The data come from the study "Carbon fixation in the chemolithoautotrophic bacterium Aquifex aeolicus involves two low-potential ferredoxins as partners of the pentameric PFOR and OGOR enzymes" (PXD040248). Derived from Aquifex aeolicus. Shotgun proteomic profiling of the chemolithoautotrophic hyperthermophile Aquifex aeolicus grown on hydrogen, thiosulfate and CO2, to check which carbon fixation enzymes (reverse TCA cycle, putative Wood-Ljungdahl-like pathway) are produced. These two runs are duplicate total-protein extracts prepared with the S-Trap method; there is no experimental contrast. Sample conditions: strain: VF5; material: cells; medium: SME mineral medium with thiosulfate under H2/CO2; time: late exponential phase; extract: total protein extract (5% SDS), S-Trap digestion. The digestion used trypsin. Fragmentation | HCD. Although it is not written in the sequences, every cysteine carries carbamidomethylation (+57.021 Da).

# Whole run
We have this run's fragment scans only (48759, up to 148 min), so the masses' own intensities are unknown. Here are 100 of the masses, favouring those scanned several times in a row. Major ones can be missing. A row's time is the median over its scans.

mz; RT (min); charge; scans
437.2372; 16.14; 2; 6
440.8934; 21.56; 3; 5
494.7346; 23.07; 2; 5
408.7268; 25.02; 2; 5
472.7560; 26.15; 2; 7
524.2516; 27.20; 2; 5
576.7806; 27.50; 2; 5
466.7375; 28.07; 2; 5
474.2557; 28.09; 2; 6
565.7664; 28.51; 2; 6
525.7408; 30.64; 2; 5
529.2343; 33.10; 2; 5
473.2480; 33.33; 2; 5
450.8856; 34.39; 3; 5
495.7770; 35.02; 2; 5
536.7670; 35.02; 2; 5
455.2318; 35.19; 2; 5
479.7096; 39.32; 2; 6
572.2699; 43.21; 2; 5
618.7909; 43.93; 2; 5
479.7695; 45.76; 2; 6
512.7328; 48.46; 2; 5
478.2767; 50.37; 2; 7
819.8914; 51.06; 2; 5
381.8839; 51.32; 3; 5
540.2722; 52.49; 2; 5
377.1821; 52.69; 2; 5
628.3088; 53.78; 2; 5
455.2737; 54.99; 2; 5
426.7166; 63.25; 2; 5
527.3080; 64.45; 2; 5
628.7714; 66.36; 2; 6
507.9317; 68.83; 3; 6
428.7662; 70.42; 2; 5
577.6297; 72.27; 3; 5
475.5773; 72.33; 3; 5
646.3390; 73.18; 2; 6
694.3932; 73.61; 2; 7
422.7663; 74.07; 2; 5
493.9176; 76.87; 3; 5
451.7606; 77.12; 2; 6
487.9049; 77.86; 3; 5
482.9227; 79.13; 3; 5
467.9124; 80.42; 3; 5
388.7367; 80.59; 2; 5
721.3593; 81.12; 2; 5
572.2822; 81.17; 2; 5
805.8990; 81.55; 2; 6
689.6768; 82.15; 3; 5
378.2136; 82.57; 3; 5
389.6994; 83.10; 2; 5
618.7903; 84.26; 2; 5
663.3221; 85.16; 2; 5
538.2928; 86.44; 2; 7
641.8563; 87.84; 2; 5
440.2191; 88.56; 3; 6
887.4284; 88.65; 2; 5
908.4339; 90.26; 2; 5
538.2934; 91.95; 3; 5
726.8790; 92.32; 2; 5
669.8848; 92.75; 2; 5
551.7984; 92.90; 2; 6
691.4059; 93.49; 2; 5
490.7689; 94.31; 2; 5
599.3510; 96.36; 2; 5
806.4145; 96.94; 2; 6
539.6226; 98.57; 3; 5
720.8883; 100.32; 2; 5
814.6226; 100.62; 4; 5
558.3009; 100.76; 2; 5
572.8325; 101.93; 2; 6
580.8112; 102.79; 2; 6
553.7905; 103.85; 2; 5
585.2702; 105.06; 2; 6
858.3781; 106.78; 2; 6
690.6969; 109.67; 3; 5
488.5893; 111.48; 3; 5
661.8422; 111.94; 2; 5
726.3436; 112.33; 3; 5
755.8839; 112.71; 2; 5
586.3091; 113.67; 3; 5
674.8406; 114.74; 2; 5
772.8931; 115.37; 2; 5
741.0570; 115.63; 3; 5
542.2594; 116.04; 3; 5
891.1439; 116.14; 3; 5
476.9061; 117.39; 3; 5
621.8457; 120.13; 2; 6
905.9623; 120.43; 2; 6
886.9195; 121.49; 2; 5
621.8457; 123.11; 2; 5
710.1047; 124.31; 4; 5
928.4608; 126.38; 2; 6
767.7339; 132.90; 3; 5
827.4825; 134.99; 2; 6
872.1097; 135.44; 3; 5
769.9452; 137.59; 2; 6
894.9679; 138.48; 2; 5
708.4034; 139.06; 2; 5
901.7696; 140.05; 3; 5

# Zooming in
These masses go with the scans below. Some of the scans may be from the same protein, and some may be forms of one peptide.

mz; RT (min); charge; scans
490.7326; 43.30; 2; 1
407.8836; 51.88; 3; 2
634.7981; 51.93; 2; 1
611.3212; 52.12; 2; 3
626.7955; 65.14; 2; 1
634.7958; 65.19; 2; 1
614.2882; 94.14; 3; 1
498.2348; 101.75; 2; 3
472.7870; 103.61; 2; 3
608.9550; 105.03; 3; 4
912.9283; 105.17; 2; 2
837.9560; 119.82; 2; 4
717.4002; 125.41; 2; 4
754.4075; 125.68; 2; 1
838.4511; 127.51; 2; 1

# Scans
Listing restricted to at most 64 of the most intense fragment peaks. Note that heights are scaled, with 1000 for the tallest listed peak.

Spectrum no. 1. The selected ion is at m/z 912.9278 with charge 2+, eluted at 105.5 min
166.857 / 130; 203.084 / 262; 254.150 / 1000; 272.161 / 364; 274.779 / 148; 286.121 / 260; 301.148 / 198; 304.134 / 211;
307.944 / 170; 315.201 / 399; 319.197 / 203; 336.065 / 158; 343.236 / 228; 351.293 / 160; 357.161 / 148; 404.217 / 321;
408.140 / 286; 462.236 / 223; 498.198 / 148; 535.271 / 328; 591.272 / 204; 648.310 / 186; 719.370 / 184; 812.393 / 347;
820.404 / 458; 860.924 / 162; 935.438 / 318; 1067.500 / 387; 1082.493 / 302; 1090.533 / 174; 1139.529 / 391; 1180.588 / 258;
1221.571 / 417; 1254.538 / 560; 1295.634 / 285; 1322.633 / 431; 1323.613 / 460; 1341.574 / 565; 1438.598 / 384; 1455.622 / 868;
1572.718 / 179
Matched peaks: 462.236 y_3 | 591.272 y_4 | 719.370 y_5 | 1090.533 y_8 | 1221.571 y_9 | 1322.633 y_10 | 203.084 b_2 | 304.134 b_3 | 286.121 b_3-H2O | 357.161 b_4-H2O
Sequence: MATAQTMEELKEWEK [99%]
From: ATP synthase epsilon chain (atpC, O66903)
Probable co-eluting peptide: GTLVNSDGFDGLDSETAK/2 at m/z 913.43, with 272.161 b_3 | 319.197 y_3 | 535.271 y_5 | 820.404 y_8 | 1082.493 y_10 | 1254.538 y_12 | 1341.574 y_13 | 1455.622 y_14

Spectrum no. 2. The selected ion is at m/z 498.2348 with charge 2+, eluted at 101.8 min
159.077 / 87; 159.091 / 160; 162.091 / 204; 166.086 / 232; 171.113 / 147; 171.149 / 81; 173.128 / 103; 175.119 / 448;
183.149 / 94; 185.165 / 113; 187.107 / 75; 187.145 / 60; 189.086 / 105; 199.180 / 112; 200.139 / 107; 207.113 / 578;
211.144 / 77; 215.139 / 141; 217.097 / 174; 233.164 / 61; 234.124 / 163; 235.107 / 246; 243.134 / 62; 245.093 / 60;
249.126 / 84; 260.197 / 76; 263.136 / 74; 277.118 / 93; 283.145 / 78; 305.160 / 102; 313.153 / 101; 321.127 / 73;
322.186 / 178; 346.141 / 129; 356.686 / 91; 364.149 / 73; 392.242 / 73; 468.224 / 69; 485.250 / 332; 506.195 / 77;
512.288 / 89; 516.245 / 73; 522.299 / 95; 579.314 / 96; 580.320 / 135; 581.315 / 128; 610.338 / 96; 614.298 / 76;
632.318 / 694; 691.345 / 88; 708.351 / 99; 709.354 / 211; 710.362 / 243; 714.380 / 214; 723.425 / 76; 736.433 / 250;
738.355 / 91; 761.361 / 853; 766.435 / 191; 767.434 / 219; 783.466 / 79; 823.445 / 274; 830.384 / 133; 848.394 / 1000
Matched peaks: 175.119 y_1 | 322.186 y_2 | 485.250 y_3 | 632.318 y_4 | 761.361 y_5 | 848.394 y_6 | 235.107 b_2 | 364.149 b_3 | 305.160 y_2-NH3 | 468.224 y_3-NH3 | 830.384 y_6-H2O | 217.097 b_2-H2O | 346.141 b_3-H2O | 207.113 a_2 | 277.118 internal EF
Sequence: FSEFYFR [99%]
From: DUF86 domain-containing protein (aq_1668, O67584)

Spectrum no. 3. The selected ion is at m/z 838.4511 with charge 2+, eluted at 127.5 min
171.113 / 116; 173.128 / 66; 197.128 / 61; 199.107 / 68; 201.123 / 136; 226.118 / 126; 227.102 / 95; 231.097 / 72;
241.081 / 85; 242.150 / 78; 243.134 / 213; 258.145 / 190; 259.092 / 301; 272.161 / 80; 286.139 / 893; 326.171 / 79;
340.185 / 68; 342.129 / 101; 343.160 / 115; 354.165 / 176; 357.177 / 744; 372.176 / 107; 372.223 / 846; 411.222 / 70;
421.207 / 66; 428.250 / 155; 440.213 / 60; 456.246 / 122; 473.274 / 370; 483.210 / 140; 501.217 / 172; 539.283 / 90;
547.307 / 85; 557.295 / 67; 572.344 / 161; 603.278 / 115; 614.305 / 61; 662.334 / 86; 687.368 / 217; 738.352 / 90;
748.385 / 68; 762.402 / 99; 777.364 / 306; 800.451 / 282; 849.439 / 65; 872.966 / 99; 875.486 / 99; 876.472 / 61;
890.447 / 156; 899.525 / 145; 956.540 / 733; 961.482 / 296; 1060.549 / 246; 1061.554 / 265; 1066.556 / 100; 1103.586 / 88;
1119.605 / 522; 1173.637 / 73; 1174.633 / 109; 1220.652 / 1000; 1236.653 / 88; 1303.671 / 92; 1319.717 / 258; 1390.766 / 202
Matched peaks: 372.223 y_3 | 473.274 y_4 | 572.344 y_5 | 687.368 y_6 | 800.451 y_7 | 899.525 y_8 | 956.540 y_9 | 1119.605 y_10 | 1220.652 y_11 | 1319.717 y_12 | 1390.766 y_13 | 286.139 b_3 | 357.177 b_4 | 456.246 b_5 | 557.295 b_6 | 539.283 b_6-H2O | 258.145 a_3 | 428.250 a_5 | 171.113 internal GI | 173.128 internal VT-CO | 199.107 internal TP | 201.123 internal VT | 226.118 internal PQ | 242.150 internal GIA | 272.161 internal AVT | 421.207 internal VTYG
Sequence: N[Deamidated]GIAVTYGVLDVTPQK [95%]
From: ATP synthase epsilon chain (atpC, O66903)

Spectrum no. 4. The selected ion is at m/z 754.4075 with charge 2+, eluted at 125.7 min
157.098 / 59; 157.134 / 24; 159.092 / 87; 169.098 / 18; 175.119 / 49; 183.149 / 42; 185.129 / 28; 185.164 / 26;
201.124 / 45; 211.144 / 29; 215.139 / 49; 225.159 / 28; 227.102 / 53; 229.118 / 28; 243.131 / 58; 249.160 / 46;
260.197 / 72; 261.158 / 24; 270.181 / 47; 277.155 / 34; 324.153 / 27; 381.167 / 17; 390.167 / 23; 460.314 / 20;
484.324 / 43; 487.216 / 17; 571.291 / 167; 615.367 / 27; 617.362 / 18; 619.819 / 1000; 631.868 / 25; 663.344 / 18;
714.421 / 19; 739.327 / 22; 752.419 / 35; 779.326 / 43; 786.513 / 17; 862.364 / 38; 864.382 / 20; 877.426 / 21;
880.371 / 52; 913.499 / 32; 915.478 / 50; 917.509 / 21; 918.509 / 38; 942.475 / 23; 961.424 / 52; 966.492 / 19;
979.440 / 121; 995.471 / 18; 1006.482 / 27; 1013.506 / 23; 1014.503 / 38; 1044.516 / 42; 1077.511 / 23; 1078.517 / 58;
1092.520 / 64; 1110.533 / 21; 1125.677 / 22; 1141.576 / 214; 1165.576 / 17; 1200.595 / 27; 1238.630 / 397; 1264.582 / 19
Matched peaks: 260.197 y_2 | 460.314 y_4 | 752.419 y_6 | 915.478 y_7 | 1044.516 y_8 | 1141.576 y_9 | 571.291 y_9++ | 1238.630 y_10 | 619.819 y_10++ | 157.098 b_2 | 270.181 b_3 | 183.149 internal IP-CO | 201.124 internal TV | 211.144 internal IP | 227.102 internal PE | 324.153 internal PPE | 390.167 internal PEY | 487.216 internal PPEY | 779.326 internal PPEYYE
Sequence: GVIPPEYYETVLK [99%]
From: DUF86 domain-containing protein (aq_1668, O67584)

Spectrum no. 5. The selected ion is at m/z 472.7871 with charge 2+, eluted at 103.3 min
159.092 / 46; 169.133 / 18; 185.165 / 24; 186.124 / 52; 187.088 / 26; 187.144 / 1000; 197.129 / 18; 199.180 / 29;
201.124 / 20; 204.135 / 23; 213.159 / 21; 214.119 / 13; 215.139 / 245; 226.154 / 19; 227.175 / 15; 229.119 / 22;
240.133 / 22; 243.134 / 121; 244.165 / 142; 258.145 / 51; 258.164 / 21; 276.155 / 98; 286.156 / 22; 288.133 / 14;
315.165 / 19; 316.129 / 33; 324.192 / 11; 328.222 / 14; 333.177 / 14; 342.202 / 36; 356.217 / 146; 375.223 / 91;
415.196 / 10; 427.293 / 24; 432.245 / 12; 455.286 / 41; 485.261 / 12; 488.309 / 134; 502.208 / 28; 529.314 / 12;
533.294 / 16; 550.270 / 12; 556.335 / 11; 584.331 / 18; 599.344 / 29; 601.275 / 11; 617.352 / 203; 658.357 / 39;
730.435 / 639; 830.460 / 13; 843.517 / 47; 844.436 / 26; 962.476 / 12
Matched peaks: 276.155 y_2 | 375.223 y_3 | 488.309 y_4 | 617.352 y_5 | 730.435 y_6 | 843.517 y_7 | 215.139 b_2 | 328.222 b_3 | 258.145 y_2-H2O | 599.344 y_5-H2O | 197.129 b_2-H2O | 187.144 a_2 | 185.165 internal LV-CO | 199.180 internal LL-CO | 201.124 internal VE-CO | 213.159 internal LV | 227.175 internal LL | 229.119 internal VE | 243.134 internal LE | 324.192 internal ELV-H2O | 342.202 internal ELV | 356.217 internal LLE | 455.286 internal LELV
Sequence: TLLELVEK [99%]
From: ATP synthase epsilon chain (atpC, O66903)

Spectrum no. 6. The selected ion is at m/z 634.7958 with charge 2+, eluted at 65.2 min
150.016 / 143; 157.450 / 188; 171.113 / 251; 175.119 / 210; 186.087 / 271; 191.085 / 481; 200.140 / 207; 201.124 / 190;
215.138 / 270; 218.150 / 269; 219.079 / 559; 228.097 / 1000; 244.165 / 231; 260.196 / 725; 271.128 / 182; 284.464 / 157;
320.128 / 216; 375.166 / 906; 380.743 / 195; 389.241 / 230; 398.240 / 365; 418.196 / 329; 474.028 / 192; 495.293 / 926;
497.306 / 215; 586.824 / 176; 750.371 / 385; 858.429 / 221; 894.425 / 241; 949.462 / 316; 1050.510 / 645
Matched peaks: 260.196 y_2 | 389.241 y_3 | 750.371 y_6 | 949.462 y_8 | 1050.510 y_9 | 219.079 b_2 | 320.128 b_3 | 191.085 a_2
Sequence: M[Oxidation]ATAQTMEELK [99%]
From: ATP synthase epsilon chain (atpC, O66903)

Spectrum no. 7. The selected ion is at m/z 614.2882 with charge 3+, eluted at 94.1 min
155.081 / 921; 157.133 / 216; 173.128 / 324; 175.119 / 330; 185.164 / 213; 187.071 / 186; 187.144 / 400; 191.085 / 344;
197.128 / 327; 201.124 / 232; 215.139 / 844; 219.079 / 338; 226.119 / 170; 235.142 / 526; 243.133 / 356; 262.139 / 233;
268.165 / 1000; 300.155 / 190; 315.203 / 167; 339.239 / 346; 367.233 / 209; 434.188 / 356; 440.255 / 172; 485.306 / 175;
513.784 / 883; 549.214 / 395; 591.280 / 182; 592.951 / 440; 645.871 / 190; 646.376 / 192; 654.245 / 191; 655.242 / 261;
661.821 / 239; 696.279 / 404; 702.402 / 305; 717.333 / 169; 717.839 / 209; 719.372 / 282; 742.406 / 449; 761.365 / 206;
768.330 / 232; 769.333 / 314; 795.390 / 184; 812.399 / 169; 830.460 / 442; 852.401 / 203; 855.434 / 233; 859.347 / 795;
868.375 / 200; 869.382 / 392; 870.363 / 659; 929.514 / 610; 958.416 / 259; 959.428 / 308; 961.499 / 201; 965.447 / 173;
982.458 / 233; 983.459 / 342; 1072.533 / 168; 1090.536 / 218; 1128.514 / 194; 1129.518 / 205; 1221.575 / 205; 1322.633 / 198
Relative to scan 1, this peptide measures about 16.00 Da heavier. Recurring here: scan 1's y_4, y_5, y_8, y_9 and y_10. Shifted by that mass: that scan's b_2 to 219.079.
Matched peaks: 591.280 y_4 | 719.372 y_5 | 961.499 y_7 | 1090.536 y_8 | 1221.575 y_9 | 1322.633 y_10 | 661.821 y_10++ | 761.365 y_12++ | 219.079 b_2 | 1072.533 y_8-H2O | 717.333 y_11-NH3++ | 155.081 b_2-CH4SO | 191.085 a_2 | 592.951 p-CH4SO+++ | 717.839 y_11-NH3++ isotope
Sequence: M[Oxidation]ATAQTMEELKEWEK [90%]
From: ATP synthase epsilon chain (atpC, O66903)

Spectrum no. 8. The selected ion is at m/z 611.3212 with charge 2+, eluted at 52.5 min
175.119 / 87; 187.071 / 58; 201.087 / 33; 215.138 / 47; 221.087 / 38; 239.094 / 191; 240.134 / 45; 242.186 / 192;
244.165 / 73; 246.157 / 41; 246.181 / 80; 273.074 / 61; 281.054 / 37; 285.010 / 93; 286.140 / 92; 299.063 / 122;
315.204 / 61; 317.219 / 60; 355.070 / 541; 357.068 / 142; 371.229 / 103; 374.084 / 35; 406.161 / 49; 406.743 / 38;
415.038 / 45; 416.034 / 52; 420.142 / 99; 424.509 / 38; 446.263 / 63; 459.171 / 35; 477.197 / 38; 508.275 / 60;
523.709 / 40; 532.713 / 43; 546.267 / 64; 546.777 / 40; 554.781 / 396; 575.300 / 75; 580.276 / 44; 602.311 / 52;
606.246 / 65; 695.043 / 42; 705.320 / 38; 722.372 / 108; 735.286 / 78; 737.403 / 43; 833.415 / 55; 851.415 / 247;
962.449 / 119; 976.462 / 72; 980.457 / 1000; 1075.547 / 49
Matched peaks: 246.181 y_2 | 317.219 y_3 | 446.263 y_4 | 575.300 y_5 | 722.372 y_6 | 851.415 y_7 | 980.457 y_8 | 554.781 y_9++ | 242.186 b_2 | 371.229 b_3 | 976.462 b_8 | 962.449 y_8-H2O | 546.267 y_9-NH3++ | 602.311 p-H2O++ | 201.087 internal EA | 406.161 internal EEF | 477.197 internal FEEA
Sequence: LKEEFEEAVK [99%]
From: ATP synthase epsilon chain (atpC, O66903)

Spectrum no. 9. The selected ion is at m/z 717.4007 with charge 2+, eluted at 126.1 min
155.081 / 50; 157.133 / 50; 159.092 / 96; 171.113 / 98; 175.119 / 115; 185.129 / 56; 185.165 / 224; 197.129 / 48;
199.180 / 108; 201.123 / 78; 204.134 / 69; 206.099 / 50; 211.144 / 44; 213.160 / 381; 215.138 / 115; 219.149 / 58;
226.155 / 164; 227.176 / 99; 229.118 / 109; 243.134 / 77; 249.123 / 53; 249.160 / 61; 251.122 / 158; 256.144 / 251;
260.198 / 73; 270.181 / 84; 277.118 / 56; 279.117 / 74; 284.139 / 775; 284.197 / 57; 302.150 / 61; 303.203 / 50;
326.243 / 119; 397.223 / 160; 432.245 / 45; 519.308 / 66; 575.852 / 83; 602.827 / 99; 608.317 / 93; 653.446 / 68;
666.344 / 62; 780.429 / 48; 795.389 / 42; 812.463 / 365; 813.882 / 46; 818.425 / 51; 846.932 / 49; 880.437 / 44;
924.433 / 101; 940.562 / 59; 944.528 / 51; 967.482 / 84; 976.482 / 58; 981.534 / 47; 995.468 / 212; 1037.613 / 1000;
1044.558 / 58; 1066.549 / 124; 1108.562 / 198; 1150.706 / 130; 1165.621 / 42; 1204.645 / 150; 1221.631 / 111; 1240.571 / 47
Matched peaks: 204.134 y_2 | 303.203 y_3 | 432.245 y_4 | 666.344 y_6 | 795.389 y_7 | 924.433 y_8 | 995.468 y_9 | 1108.562 y_10 | 1221.631 y_11 | 213.160 b_2 | 326.243 b_3 | 185.165 a_2
Sequence: VLILAEEAYEVGK [99%]
From: ATP synthase epsilon chain (atpC, O66903)
Probable co-eluting peptide: GIVVVEQSTIAYR/2 at m/z 717.90, with 171.113 b_2 | 175.119 y_1 | 270.181 b_3 | 967.482 y_8 | 1066.549 y_9 | 1165.621 y_10

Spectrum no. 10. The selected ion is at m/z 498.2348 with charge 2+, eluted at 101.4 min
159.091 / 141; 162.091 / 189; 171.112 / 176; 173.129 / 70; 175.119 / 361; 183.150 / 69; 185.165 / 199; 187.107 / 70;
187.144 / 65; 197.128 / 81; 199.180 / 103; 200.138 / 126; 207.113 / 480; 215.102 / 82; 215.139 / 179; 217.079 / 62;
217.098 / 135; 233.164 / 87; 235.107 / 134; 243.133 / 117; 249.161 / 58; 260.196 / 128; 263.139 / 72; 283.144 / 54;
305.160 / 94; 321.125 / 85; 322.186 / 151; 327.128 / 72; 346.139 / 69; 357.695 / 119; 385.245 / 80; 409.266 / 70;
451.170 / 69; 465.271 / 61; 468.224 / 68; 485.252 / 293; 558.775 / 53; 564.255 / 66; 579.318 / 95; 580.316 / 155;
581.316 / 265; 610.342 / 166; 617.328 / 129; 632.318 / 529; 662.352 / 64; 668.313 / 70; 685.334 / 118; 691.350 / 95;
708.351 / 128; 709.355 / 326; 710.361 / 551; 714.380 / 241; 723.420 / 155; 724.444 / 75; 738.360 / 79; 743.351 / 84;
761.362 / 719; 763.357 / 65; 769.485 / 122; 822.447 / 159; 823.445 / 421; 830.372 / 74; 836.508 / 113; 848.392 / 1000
Same precursor as scan 2 and at about the same time. Shared peaks include that scan's b_2, y_1, y_2, y_3, y_4, y_5 and y_6.
Matched peaks: 175.119 y_1 | 322.186 y_2 | 485.252 y_3 | 632.318 y_4 | 761.362 y_5 | 848.392 y_6 | 235.107 b_2 | 305.160 y_2-NH3 | 468.224 y_3-NH3 | 743.351 y_5-H2O | 217.098 b_2-H2O | 346.139 b_3-H2O | 207.113 a_2
Sequence: FSEFYFR [99%]
From: DUF86 domain-containing protein (aq_1668, O67584)

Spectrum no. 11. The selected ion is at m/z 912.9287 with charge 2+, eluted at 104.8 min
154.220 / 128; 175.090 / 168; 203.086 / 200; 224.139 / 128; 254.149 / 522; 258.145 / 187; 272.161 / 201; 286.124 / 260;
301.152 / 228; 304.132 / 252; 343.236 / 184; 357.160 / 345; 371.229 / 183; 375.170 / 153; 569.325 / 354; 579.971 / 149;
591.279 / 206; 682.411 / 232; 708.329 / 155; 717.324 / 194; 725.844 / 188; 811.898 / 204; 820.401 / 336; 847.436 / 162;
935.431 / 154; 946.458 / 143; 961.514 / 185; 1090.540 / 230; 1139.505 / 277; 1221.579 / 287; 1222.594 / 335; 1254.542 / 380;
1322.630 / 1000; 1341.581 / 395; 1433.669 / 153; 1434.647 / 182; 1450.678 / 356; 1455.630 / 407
The same precursor as scan 1. The peaks in common include that scan's b_2, b_3, y_4, y_8, y_9 and y_10.
Matched peaks: 591.279 y_4 | 961.514 y_7 | 1090.540 y_8 | 1221.579 y_9 | 1322.630 y_10 | 1450.678 y_11 | 725.844 y_11++ | 811.898 y_13++ | 203.086 b_2 | 304.132 b_3 | 375.170 b_4 | 258.145 y_2-H2O | 1433.669 y_11-NH3 | 717.324 y_11-NH3++ | 286.124 b_3-H2O | 357.160 b_4-H2O | 175.090 a_2 | 301.152 internal TAQ
Sequence: MATAQTMEELKEWEK [99%]
From: ATP synthase epsilon chain (atpC, O66903)
Probable co-eluting peptide: GTLVNSDGFDGLDSETAK/2 at m/z 913.43, with 272.161 b_3 | 371.229 b_4 | 820.401 y_8 | 935.431 y_9 | 1254.542 y_12 | 1341.581 y_13 | 1455.630 y_14

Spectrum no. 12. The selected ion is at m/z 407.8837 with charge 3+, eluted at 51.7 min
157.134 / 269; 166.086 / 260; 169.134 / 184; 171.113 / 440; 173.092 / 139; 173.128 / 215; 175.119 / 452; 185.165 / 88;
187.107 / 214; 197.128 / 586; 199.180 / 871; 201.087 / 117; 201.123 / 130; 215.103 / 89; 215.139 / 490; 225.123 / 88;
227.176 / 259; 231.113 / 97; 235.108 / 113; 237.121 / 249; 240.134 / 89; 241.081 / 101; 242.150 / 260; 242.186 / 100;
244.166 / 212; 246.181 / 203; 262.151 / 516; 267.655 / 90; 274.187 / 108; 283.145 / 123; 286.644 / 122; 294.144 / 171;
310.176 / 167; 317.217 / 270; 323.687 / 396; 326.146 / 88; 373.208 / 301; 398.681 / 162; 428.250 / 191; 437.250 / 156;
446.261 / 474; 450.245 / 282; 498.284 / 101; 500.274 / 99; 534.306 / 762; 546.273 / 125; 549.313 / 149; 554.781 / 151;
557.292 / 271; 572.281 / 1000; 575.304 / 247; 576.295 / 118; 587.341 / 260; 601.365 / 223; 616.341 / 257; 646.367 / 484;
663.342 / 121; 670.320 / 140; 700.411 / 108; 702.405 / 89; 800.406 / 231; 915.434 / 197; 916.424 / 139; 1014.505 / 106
The same neutral mass as scan 8, at another charge. The peaks in common include scan 8's b_2, y_2, y_3, y_4, y_5 and y_9++.
Matched peaks: 246.181 y_2 | 317.217 y_3 | 446.261 y_4 | 575.304 y_5 | 554.781 y_9++ | 242.186 b_2 | 500.274 b_4 | 428.250 y_4-H2O | 557.292 y_5-H2O | 546.273 y_9-NH3++
Sequence: LKEEFEEAVK [90%]
From: ATP synthase epsilon chain (atpC, O66903)

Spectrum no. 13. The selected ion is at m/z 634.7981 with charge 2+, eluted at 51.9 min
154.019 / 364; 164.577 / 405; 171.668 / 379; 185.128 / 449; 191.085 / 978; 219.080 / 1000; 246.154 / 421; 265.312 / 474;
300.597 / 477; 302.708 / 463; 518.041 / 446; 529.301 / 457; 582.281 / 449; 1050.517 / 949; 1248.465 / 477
Matched peaks: 1050.517 y_9 | 219.080 b_2 | 191.085 a_2
Sequence: M[Oxidation]ATAQTMEELK [60%] / none of these [40%]
From: ATP synthase epsilon chain (atpC, O66903), if the peptide is right

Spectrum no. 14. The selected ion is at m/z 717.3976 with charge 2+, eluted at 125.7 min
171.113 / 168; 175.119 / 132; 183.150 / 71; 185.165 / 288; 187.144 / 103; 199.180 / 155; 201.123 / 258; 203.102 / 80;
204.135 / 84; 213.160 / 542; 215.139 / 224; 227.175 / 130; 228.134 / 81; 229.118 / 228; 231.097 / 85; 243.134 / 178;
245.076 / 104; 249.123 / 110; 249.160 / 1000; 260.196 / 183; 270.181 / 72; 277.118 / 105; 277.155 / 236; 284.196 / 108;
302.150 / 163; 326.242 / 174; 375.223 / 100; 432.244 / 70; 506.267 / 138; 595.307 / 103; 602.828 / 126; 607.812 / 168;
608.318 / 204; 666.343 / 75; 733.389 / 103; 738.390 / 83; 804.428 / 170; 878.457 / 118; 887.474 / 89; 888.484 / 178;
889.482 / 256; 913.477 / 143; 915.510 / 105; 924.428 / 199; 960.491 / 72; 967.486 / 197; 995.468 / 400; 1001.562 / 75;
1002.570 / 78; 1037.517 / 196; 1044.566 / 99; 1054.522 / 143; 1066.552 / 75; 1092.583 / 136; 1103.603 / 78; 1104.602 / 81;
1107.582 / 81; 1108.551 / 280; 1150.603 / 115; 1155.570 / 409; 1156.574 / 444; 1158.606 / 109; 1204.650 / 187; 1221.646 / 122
Same precursor as scan 9 and at about the same time. Recurring here: that scan's b_3, y_2, y_4, y_6, y_8, y_9, y_10 and y_11.
Matched peaks: 204.135 y_2 | 432.244 y_4 | 595.307 y_5 | 666.343 y_6 | 924.428 y_8 | 995.468 y_9 | 1108.551 y_10 | 1221.646 y_11 | 213.160 b_2 | 326.242 b_3 | 185.165 a_2
Sequence: VLILAEEAYEVGK [99%]
From: ATP synthase epsilon chain (atpC, O66903)
Probable co-eluting peptide: YITSYANLMDIK/2 at m/z 716.36, with 260.196 y_2 | 277.155 b_2 | 375.223 y_3 | 506.267 y_4 | 733.389 y_6 | 804.428 y_7 | 967.486 y_8 | 1054.522 y_9 | 1155.570 y_10

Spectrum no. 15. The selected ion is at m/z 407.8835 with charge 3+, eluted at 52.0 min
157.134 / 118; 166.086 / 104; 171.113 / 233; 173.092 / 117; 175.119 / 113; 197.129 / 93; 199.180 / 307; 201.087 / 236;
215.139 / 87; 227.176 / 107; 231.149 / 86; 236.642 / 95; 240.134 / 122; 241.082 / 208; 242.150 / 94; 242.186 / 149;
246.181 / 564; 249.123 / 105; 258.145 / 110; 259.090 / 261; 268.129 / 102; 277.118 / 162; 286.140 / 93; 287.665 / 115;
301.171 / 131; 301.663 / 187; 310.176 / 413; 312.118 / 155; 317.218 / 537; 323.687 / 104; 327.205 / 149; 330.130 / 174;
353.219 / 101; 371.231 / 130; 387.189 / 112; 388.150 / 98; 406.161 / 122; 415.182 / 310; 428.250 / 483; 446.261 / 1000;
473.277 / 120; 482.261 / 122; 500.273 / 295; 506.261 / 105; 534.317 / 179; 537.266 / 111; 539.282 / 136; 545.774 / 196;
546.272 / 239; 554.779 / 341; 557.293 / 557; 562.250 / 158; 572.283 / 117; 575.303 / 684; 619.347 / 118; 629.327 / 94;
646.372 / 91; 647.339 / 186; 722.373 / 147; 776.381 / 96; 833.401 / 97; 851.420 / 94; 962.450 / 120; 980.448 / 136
The same precursor as scan 12 and at about the same time. Shared peaks include that scan's b_2, b_4, y_2, y_3, y_4, y_5 and y_9++.
Matched peaks: 246.181 y_2 | 317.218 y_3 | 446.261 y_4 | 575.303 y_5 | 722.373 y_6 | 851.420 y_7 | 980.448 y_8 | 554.779 y_9++ | 242.186 b_2 | 371.231 b_3 | 500.273 b_4 | 647.339 b_5 | 776.381 b_6 | 428.250 y_4-H2O | 557.293 y_5-H2O | 833.401 y_7-H2O | 962.450 y_8-H2O | 545.774 y_9-H2O++ | 546.272 y_9-NH3++ | 353.219 b_3-H2O | 482.261 b_4-H2O | 629.327 b_5-H2O | 619.347 a_5 | 171.113 internal AV | 173.092 internal EA-CO | 201.087 internal EA | 240.134 internal KE-H2O | 241.082 internal EE-H2O | 249.123 internal EF-CO | 258.145 internal KE | 259.090 internal EE | 277.118 internal EF | 312.118 internal EEA-H2O | 330.130 internal EEA | 387.189 internal KEE | 388.150 internal EEF-H2O | 406.161 internal EEF
Sequence: LKEEFEEAVK [99%]
From: ATP synthase epsilon chain (atpC, O66903)

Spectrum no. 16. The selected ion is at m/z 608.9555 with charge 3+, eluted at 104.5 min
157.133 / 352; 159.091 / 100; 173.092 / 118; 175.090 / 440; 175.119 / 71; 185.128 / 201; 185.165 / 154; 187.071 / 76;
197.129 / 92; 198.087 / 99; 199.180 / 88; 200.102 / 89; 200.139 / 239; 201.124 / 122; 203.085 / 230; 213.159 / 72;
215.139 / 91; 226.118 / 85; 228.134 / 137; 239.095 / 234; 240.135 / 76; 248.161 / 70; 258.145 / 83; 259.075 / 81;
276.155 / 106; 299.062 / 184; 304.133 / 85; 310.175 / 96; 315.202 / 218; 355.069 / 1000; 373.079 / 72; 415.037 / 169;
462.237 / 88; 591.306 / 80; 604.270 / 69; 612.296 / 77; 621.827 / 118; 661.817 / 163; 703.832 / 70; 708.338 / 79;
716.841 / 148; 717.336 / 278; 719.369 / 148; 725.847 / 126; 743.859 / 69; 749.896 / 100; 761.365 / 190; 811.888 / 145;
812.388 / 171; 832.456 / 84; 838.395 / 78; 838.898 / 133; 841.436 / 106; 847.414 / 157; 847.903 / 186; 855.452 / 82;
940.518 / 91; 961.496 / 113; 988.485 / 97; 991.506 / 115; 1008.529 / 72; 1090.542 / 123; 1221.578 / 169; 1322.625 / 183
Same neutral mass as scan 11, at another charge and at about the same time. Recurring here: that scan's b_2, b_3, y_7, y_8, y_9, y_10, y_11++ and y_13++.
Matched peaks: 276.155 y_2 | 462.237 y_3 | 719.369 y_5 | 832.456 y_6 | 961.496 y_7 | 1090.542 y_8 | 1221.578 y_9 | 1322.625 y_10 | 661.817 y_10++ | 725.847 y_11++ | 761.365 y_12++ | 811.888 y_13++ | 847.414 y_14++ | 203.085 b_2 | 304.133 b_3 | 604.270 b_6 | 258.145 y_2-H2O | 716.841 y_11-H2O++ | 717.336 y_11-NH3++ | 838.395 y_14-H2O++ | 838.898 y_14-NH3++ | 175.090 a_2 | 159.091 Imm-W | 812.388 y_13++ isotope
Sequence: MATAQTMEELKEWEK [99%]
From: ATP synthase epsilon chain (atpC, O66903)

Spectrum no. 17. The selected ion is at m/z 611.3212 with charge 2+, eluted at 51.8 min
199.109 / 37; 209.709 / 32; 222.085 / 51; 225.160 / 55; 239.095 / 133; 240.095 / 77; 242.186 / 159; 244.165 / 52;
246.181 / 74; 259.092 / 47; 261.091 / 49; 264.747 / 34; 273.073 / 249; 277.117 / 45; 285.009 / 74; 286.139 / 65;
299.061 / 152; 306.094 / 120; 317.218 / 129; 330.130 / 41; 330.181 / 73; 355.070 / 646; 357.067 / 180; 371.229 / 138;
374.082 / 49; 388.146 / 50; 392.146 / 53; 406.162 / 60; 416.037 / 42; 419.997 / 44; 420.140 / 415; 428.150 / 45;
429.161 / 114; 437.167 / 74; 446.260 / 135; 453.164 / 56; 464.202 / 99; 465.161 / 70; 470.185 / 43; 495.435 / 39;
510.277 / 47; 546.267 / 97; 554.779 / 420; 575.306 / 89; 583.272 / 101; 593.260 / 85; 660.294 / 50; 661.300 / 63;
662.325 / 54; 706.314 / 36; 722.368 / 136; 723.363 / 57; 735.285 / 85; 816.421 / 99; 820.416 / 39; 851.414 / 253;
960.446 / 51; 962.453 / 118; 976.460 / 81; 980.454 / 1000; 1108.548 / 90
The same precursor as scan 8. Recurring here: scan 8's y_2, y_3, y_4, y_5, y_6, y_7, y_8 and y_9++.
Matched peaks: 246.181 y_2 | 317.218 y_3 | 446.260 y_4 | 575.306 y_5 | 722.368 y_6 | 851.414 y_7 | 980.454 y_8 | 1108.548 y_9 | 554.779 y_9++ | 242.186 b_2 | 371.229 b_3 | 976.460 b_8 | 962.453 y_8-H2O | 546.267 y_9-NH3++ | 225.160 b_2-NH3 | 259.092 internal EE | 277.117 internal EF | 330.130 internal EEA | 388.146 internal EEF-H2O | 406.162 internal EEF
Sequence: LKEEFEEAVK [99%]
From: ATP synthase epsilon chain (atpC, O66903)

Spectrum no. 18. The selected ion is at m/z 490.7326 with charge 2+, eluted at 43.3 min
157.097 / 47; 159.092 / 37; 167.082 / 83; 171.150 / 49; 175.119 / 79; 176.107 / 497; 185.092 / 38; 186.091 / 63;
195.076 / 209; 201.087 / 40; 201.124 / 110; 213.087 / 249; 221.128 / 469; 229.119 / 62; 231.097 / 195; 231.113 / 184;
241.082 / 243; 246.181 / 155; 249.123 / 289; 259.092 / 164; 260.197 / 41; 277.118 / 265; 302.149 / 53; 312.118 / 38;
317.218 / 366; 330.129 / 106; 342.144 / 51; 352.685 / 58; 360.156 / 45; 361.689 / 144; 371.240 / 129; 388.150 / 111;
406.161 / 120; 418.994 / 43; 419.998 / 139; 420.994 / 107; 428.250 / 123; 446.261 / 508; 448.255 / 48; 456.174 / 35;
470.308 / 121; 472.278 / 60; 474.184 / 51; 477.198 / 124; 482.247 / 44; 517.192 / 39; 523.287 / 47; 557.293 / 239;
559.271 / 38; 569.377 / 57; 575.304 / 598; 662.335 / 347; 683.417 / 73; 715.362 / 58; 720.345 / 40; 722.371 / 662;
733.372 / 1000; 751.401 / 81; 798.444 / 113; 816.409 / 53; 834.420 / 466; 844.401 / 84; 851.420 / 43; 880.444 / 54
Against scan 8, this peptide measures about 241.18 Da lighter. Recurring here: scan 8's y_2, y_3, y_4, y_5, y_6 and y_7.
Matched peaks: 246.181 y_2 | 317.218 y_3 | 446.261 y_4 | 575.304 y_5 | 722.371 y_6 | 361.689 y_6++ | 851.420 y_7 | 259.092 b_2 | 406.161 b_3 | 428.250 y_4-H2O | 557.293 y_5-H2O | 352.685 y_6-H2O++ | 241.082 b_2-H2O | 388.150 b_3-H2O | 517.192 b_4-H2O | 231.097 a_2 | 312.118 internal EEA-H2O | 330.129 internal EEA | 477.198 internal FEEA
Sequence: EEFEEAVK [99%]
From: ATP synthase epsilon chain (atpC, O66903)

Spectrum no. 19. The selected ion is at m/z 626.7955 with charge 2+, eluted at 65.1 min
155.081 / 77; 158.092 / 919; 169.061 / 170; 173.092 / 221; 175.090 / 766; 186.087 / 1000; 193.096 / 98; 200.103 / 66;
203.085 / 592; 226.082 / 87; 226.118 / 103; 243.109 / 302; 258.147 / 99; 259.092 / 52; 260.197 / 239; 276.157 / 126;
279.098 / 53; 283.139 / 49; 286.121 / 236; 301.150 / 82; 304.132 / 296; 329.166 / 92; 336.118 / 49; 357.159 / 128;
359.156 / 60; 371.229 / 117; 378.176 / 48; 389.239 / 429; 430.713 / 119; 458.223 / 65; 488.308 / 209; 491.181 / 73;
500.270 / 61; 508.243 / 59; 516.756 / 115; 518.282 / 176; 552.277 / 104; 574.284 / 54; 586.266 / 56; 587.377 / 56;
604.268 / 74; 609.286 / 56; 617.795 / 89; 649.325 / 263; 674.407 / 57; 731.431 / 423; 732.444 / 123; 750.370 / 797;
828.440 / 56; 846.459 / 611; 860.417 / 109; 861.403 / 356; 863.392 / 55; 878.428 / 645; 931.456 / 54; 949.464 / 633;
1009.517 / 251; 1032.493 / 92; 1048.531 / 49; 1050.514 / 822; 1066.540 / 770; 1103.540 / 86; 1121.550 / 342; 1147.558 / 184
Compared with scan 6, this peptide measures about 16.00 Da lighter. The peaks in common include scan 6's y_2, y_3, y_6, y_8 and y_9. Moved by the same mass: scan 6's b_2 to 203.085, b_3 to 304.132.
Matched peaks: 260.197 y_2 | 389.239 y_3 | 518.282 y_4 | 649.325 y_5 | 750.370 y_6 | 878.428 y_7 | 949.464 y_8 | 1050.514 y_9 | 1121.550 y_10 | 203.085 b_2 | 304.132 b_3 | 371.229 y_3-H2O | 500.270 y_4-H2O | 860.417 y_7-H2O | 861.403 y_7-NH3 | 430.713 y_7-H2O++ | 931.456 y_8-H2O | 1032.493 y_9-H2O | 516.756 y_9-H2O++ | 1103.540 y_10-H2O | 552.277 y_10-H2O++ | 286.121 b_3-H2O | 357.159 b_4-H2O | 586.266 b_6-H2O | 175.090 a_2 | 617.795 p-H2O++ | 155.081 internal AT-H2O | 173.092 internal AT | 200.103 internal AQ | 259.092 internal EE | 283.139 internal TAQ-H2O | 301.150 internal TAQ | 491.181 internal TMEE
Sequence: MATAQTMEELK [90%]
From: ATP synthase epsilon chain (atpC, O66903)

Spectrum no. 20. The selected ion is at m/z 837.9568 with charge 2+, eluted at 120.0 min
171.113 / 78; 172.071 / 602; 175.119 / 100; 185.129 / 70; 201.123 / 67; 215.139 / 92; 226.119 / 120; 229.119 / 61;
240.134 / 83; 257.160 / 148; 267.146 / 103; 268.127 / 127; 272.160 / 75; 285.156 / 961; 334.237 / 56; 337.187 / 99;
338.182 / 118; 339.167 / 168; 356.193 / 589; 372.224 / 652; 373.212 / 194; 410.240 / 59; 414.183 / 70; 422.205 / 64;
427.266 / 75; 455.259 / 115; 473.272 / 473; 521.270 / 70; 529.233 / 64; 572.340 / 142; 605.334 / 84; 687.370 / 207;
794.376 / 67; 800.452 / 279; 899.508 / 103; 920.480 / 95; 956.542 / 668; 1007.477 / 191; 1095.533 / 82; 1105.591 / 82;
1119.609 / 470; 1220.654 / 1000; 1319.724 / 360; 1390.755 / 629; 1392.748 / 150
Relative to scan 3, this peptide measures about 0.99 Da lighter. Shared peaks include that scan's y_5, y_6, y_7, y_9, y_10, y_11, y_12 and y_13. Shifted by that mass: that scan's b_3 to 285.156, b_4 to 356.193, b_5 to 455.259.
Matched peaks: 372.224 y_3 | 473.272 y_4 | 572.340 y_5 | 687.370 y_6 | 800.452 y_7 | 956.542 y_9 | 1119.609 y_10 | 1220.654 y_11 | 1319.724 y_12 | 1390.755 y_13 | 172.071 b_2 | 285.156 b_3 | 356.193 b_4 | 455.259 b_5 | 267.146 b_3-H2O | 268.127 b_3-NH3 | 338.182 b_4-H2O | 339.167 b_4-NH3 | 257.160 a_3 | 427.266 a_5 | 171.113 internal GI | 185.129 internal IA | 201.123 internal VT | 226.119 internal PQ | 229.119 internal LD | 272.160 internal AVT
Sequence: NGIAVTYGVLDVTPQK [99%]
From: ATP synthase epsilon chain (atpC, O66903)

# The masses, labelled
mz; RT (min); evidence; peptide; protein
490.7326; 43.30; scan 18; EEFEEAVK; atpC
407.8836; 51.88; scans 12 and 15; LKEEFEEAVK; atpC
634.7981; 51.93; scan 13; M[Oxidation]ATAQTMEELK (uncertain); atpC, if the peptide is right
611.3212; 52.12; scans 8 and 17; LKEEFEEAVK; atpC
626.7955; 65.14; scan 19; MATAQTMEELK; atpC
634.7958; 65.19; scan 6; M[Oxidation]ATAQTMEELK; atpC
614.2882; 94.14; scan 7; M[Oxidation]ATAQTMEELKEWEK; atpC
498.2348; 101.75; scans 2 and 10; FSEFYFR; DUF86 domain-containing protein (O67584)
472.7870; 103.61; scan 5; TLLELVEK; atpC
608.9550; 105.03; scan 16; MATAQTMEELKEWEK; atpC
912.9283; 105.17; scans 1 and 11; MATAQTMEELKEWEK; atpC
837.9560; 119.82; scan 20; NGIAVTYGVLDVTPQK; atpC
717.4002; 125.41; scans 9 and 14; VLILAEEAYEVGK; atpC
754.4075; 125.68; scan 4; GVIPPEYYETVLK; DUF86 domain-containing protein (O67584)
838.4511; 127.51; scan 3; N[Deamidated]GIAVTYGVLDVTPQK; atpC

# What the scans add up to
- Scans 1, 3, 5, 6, 7, 8, 9, 11, 12, 14, 15, 16, 17, 18, 19 and 20: 7 peptides of ATP synthase epsilon chain (atpC, O66903). These scans cover residues 56-84, 91-100, 102-116 and 123-130 of its 132 residues. Scan 13 may belong here too.
- Scans 2, 4 and 10: 2 peptides of DUF86 domain-containing protein (aq_1668, O67584). These scans cover residues 95-101 and 225-237 of its 293 residues.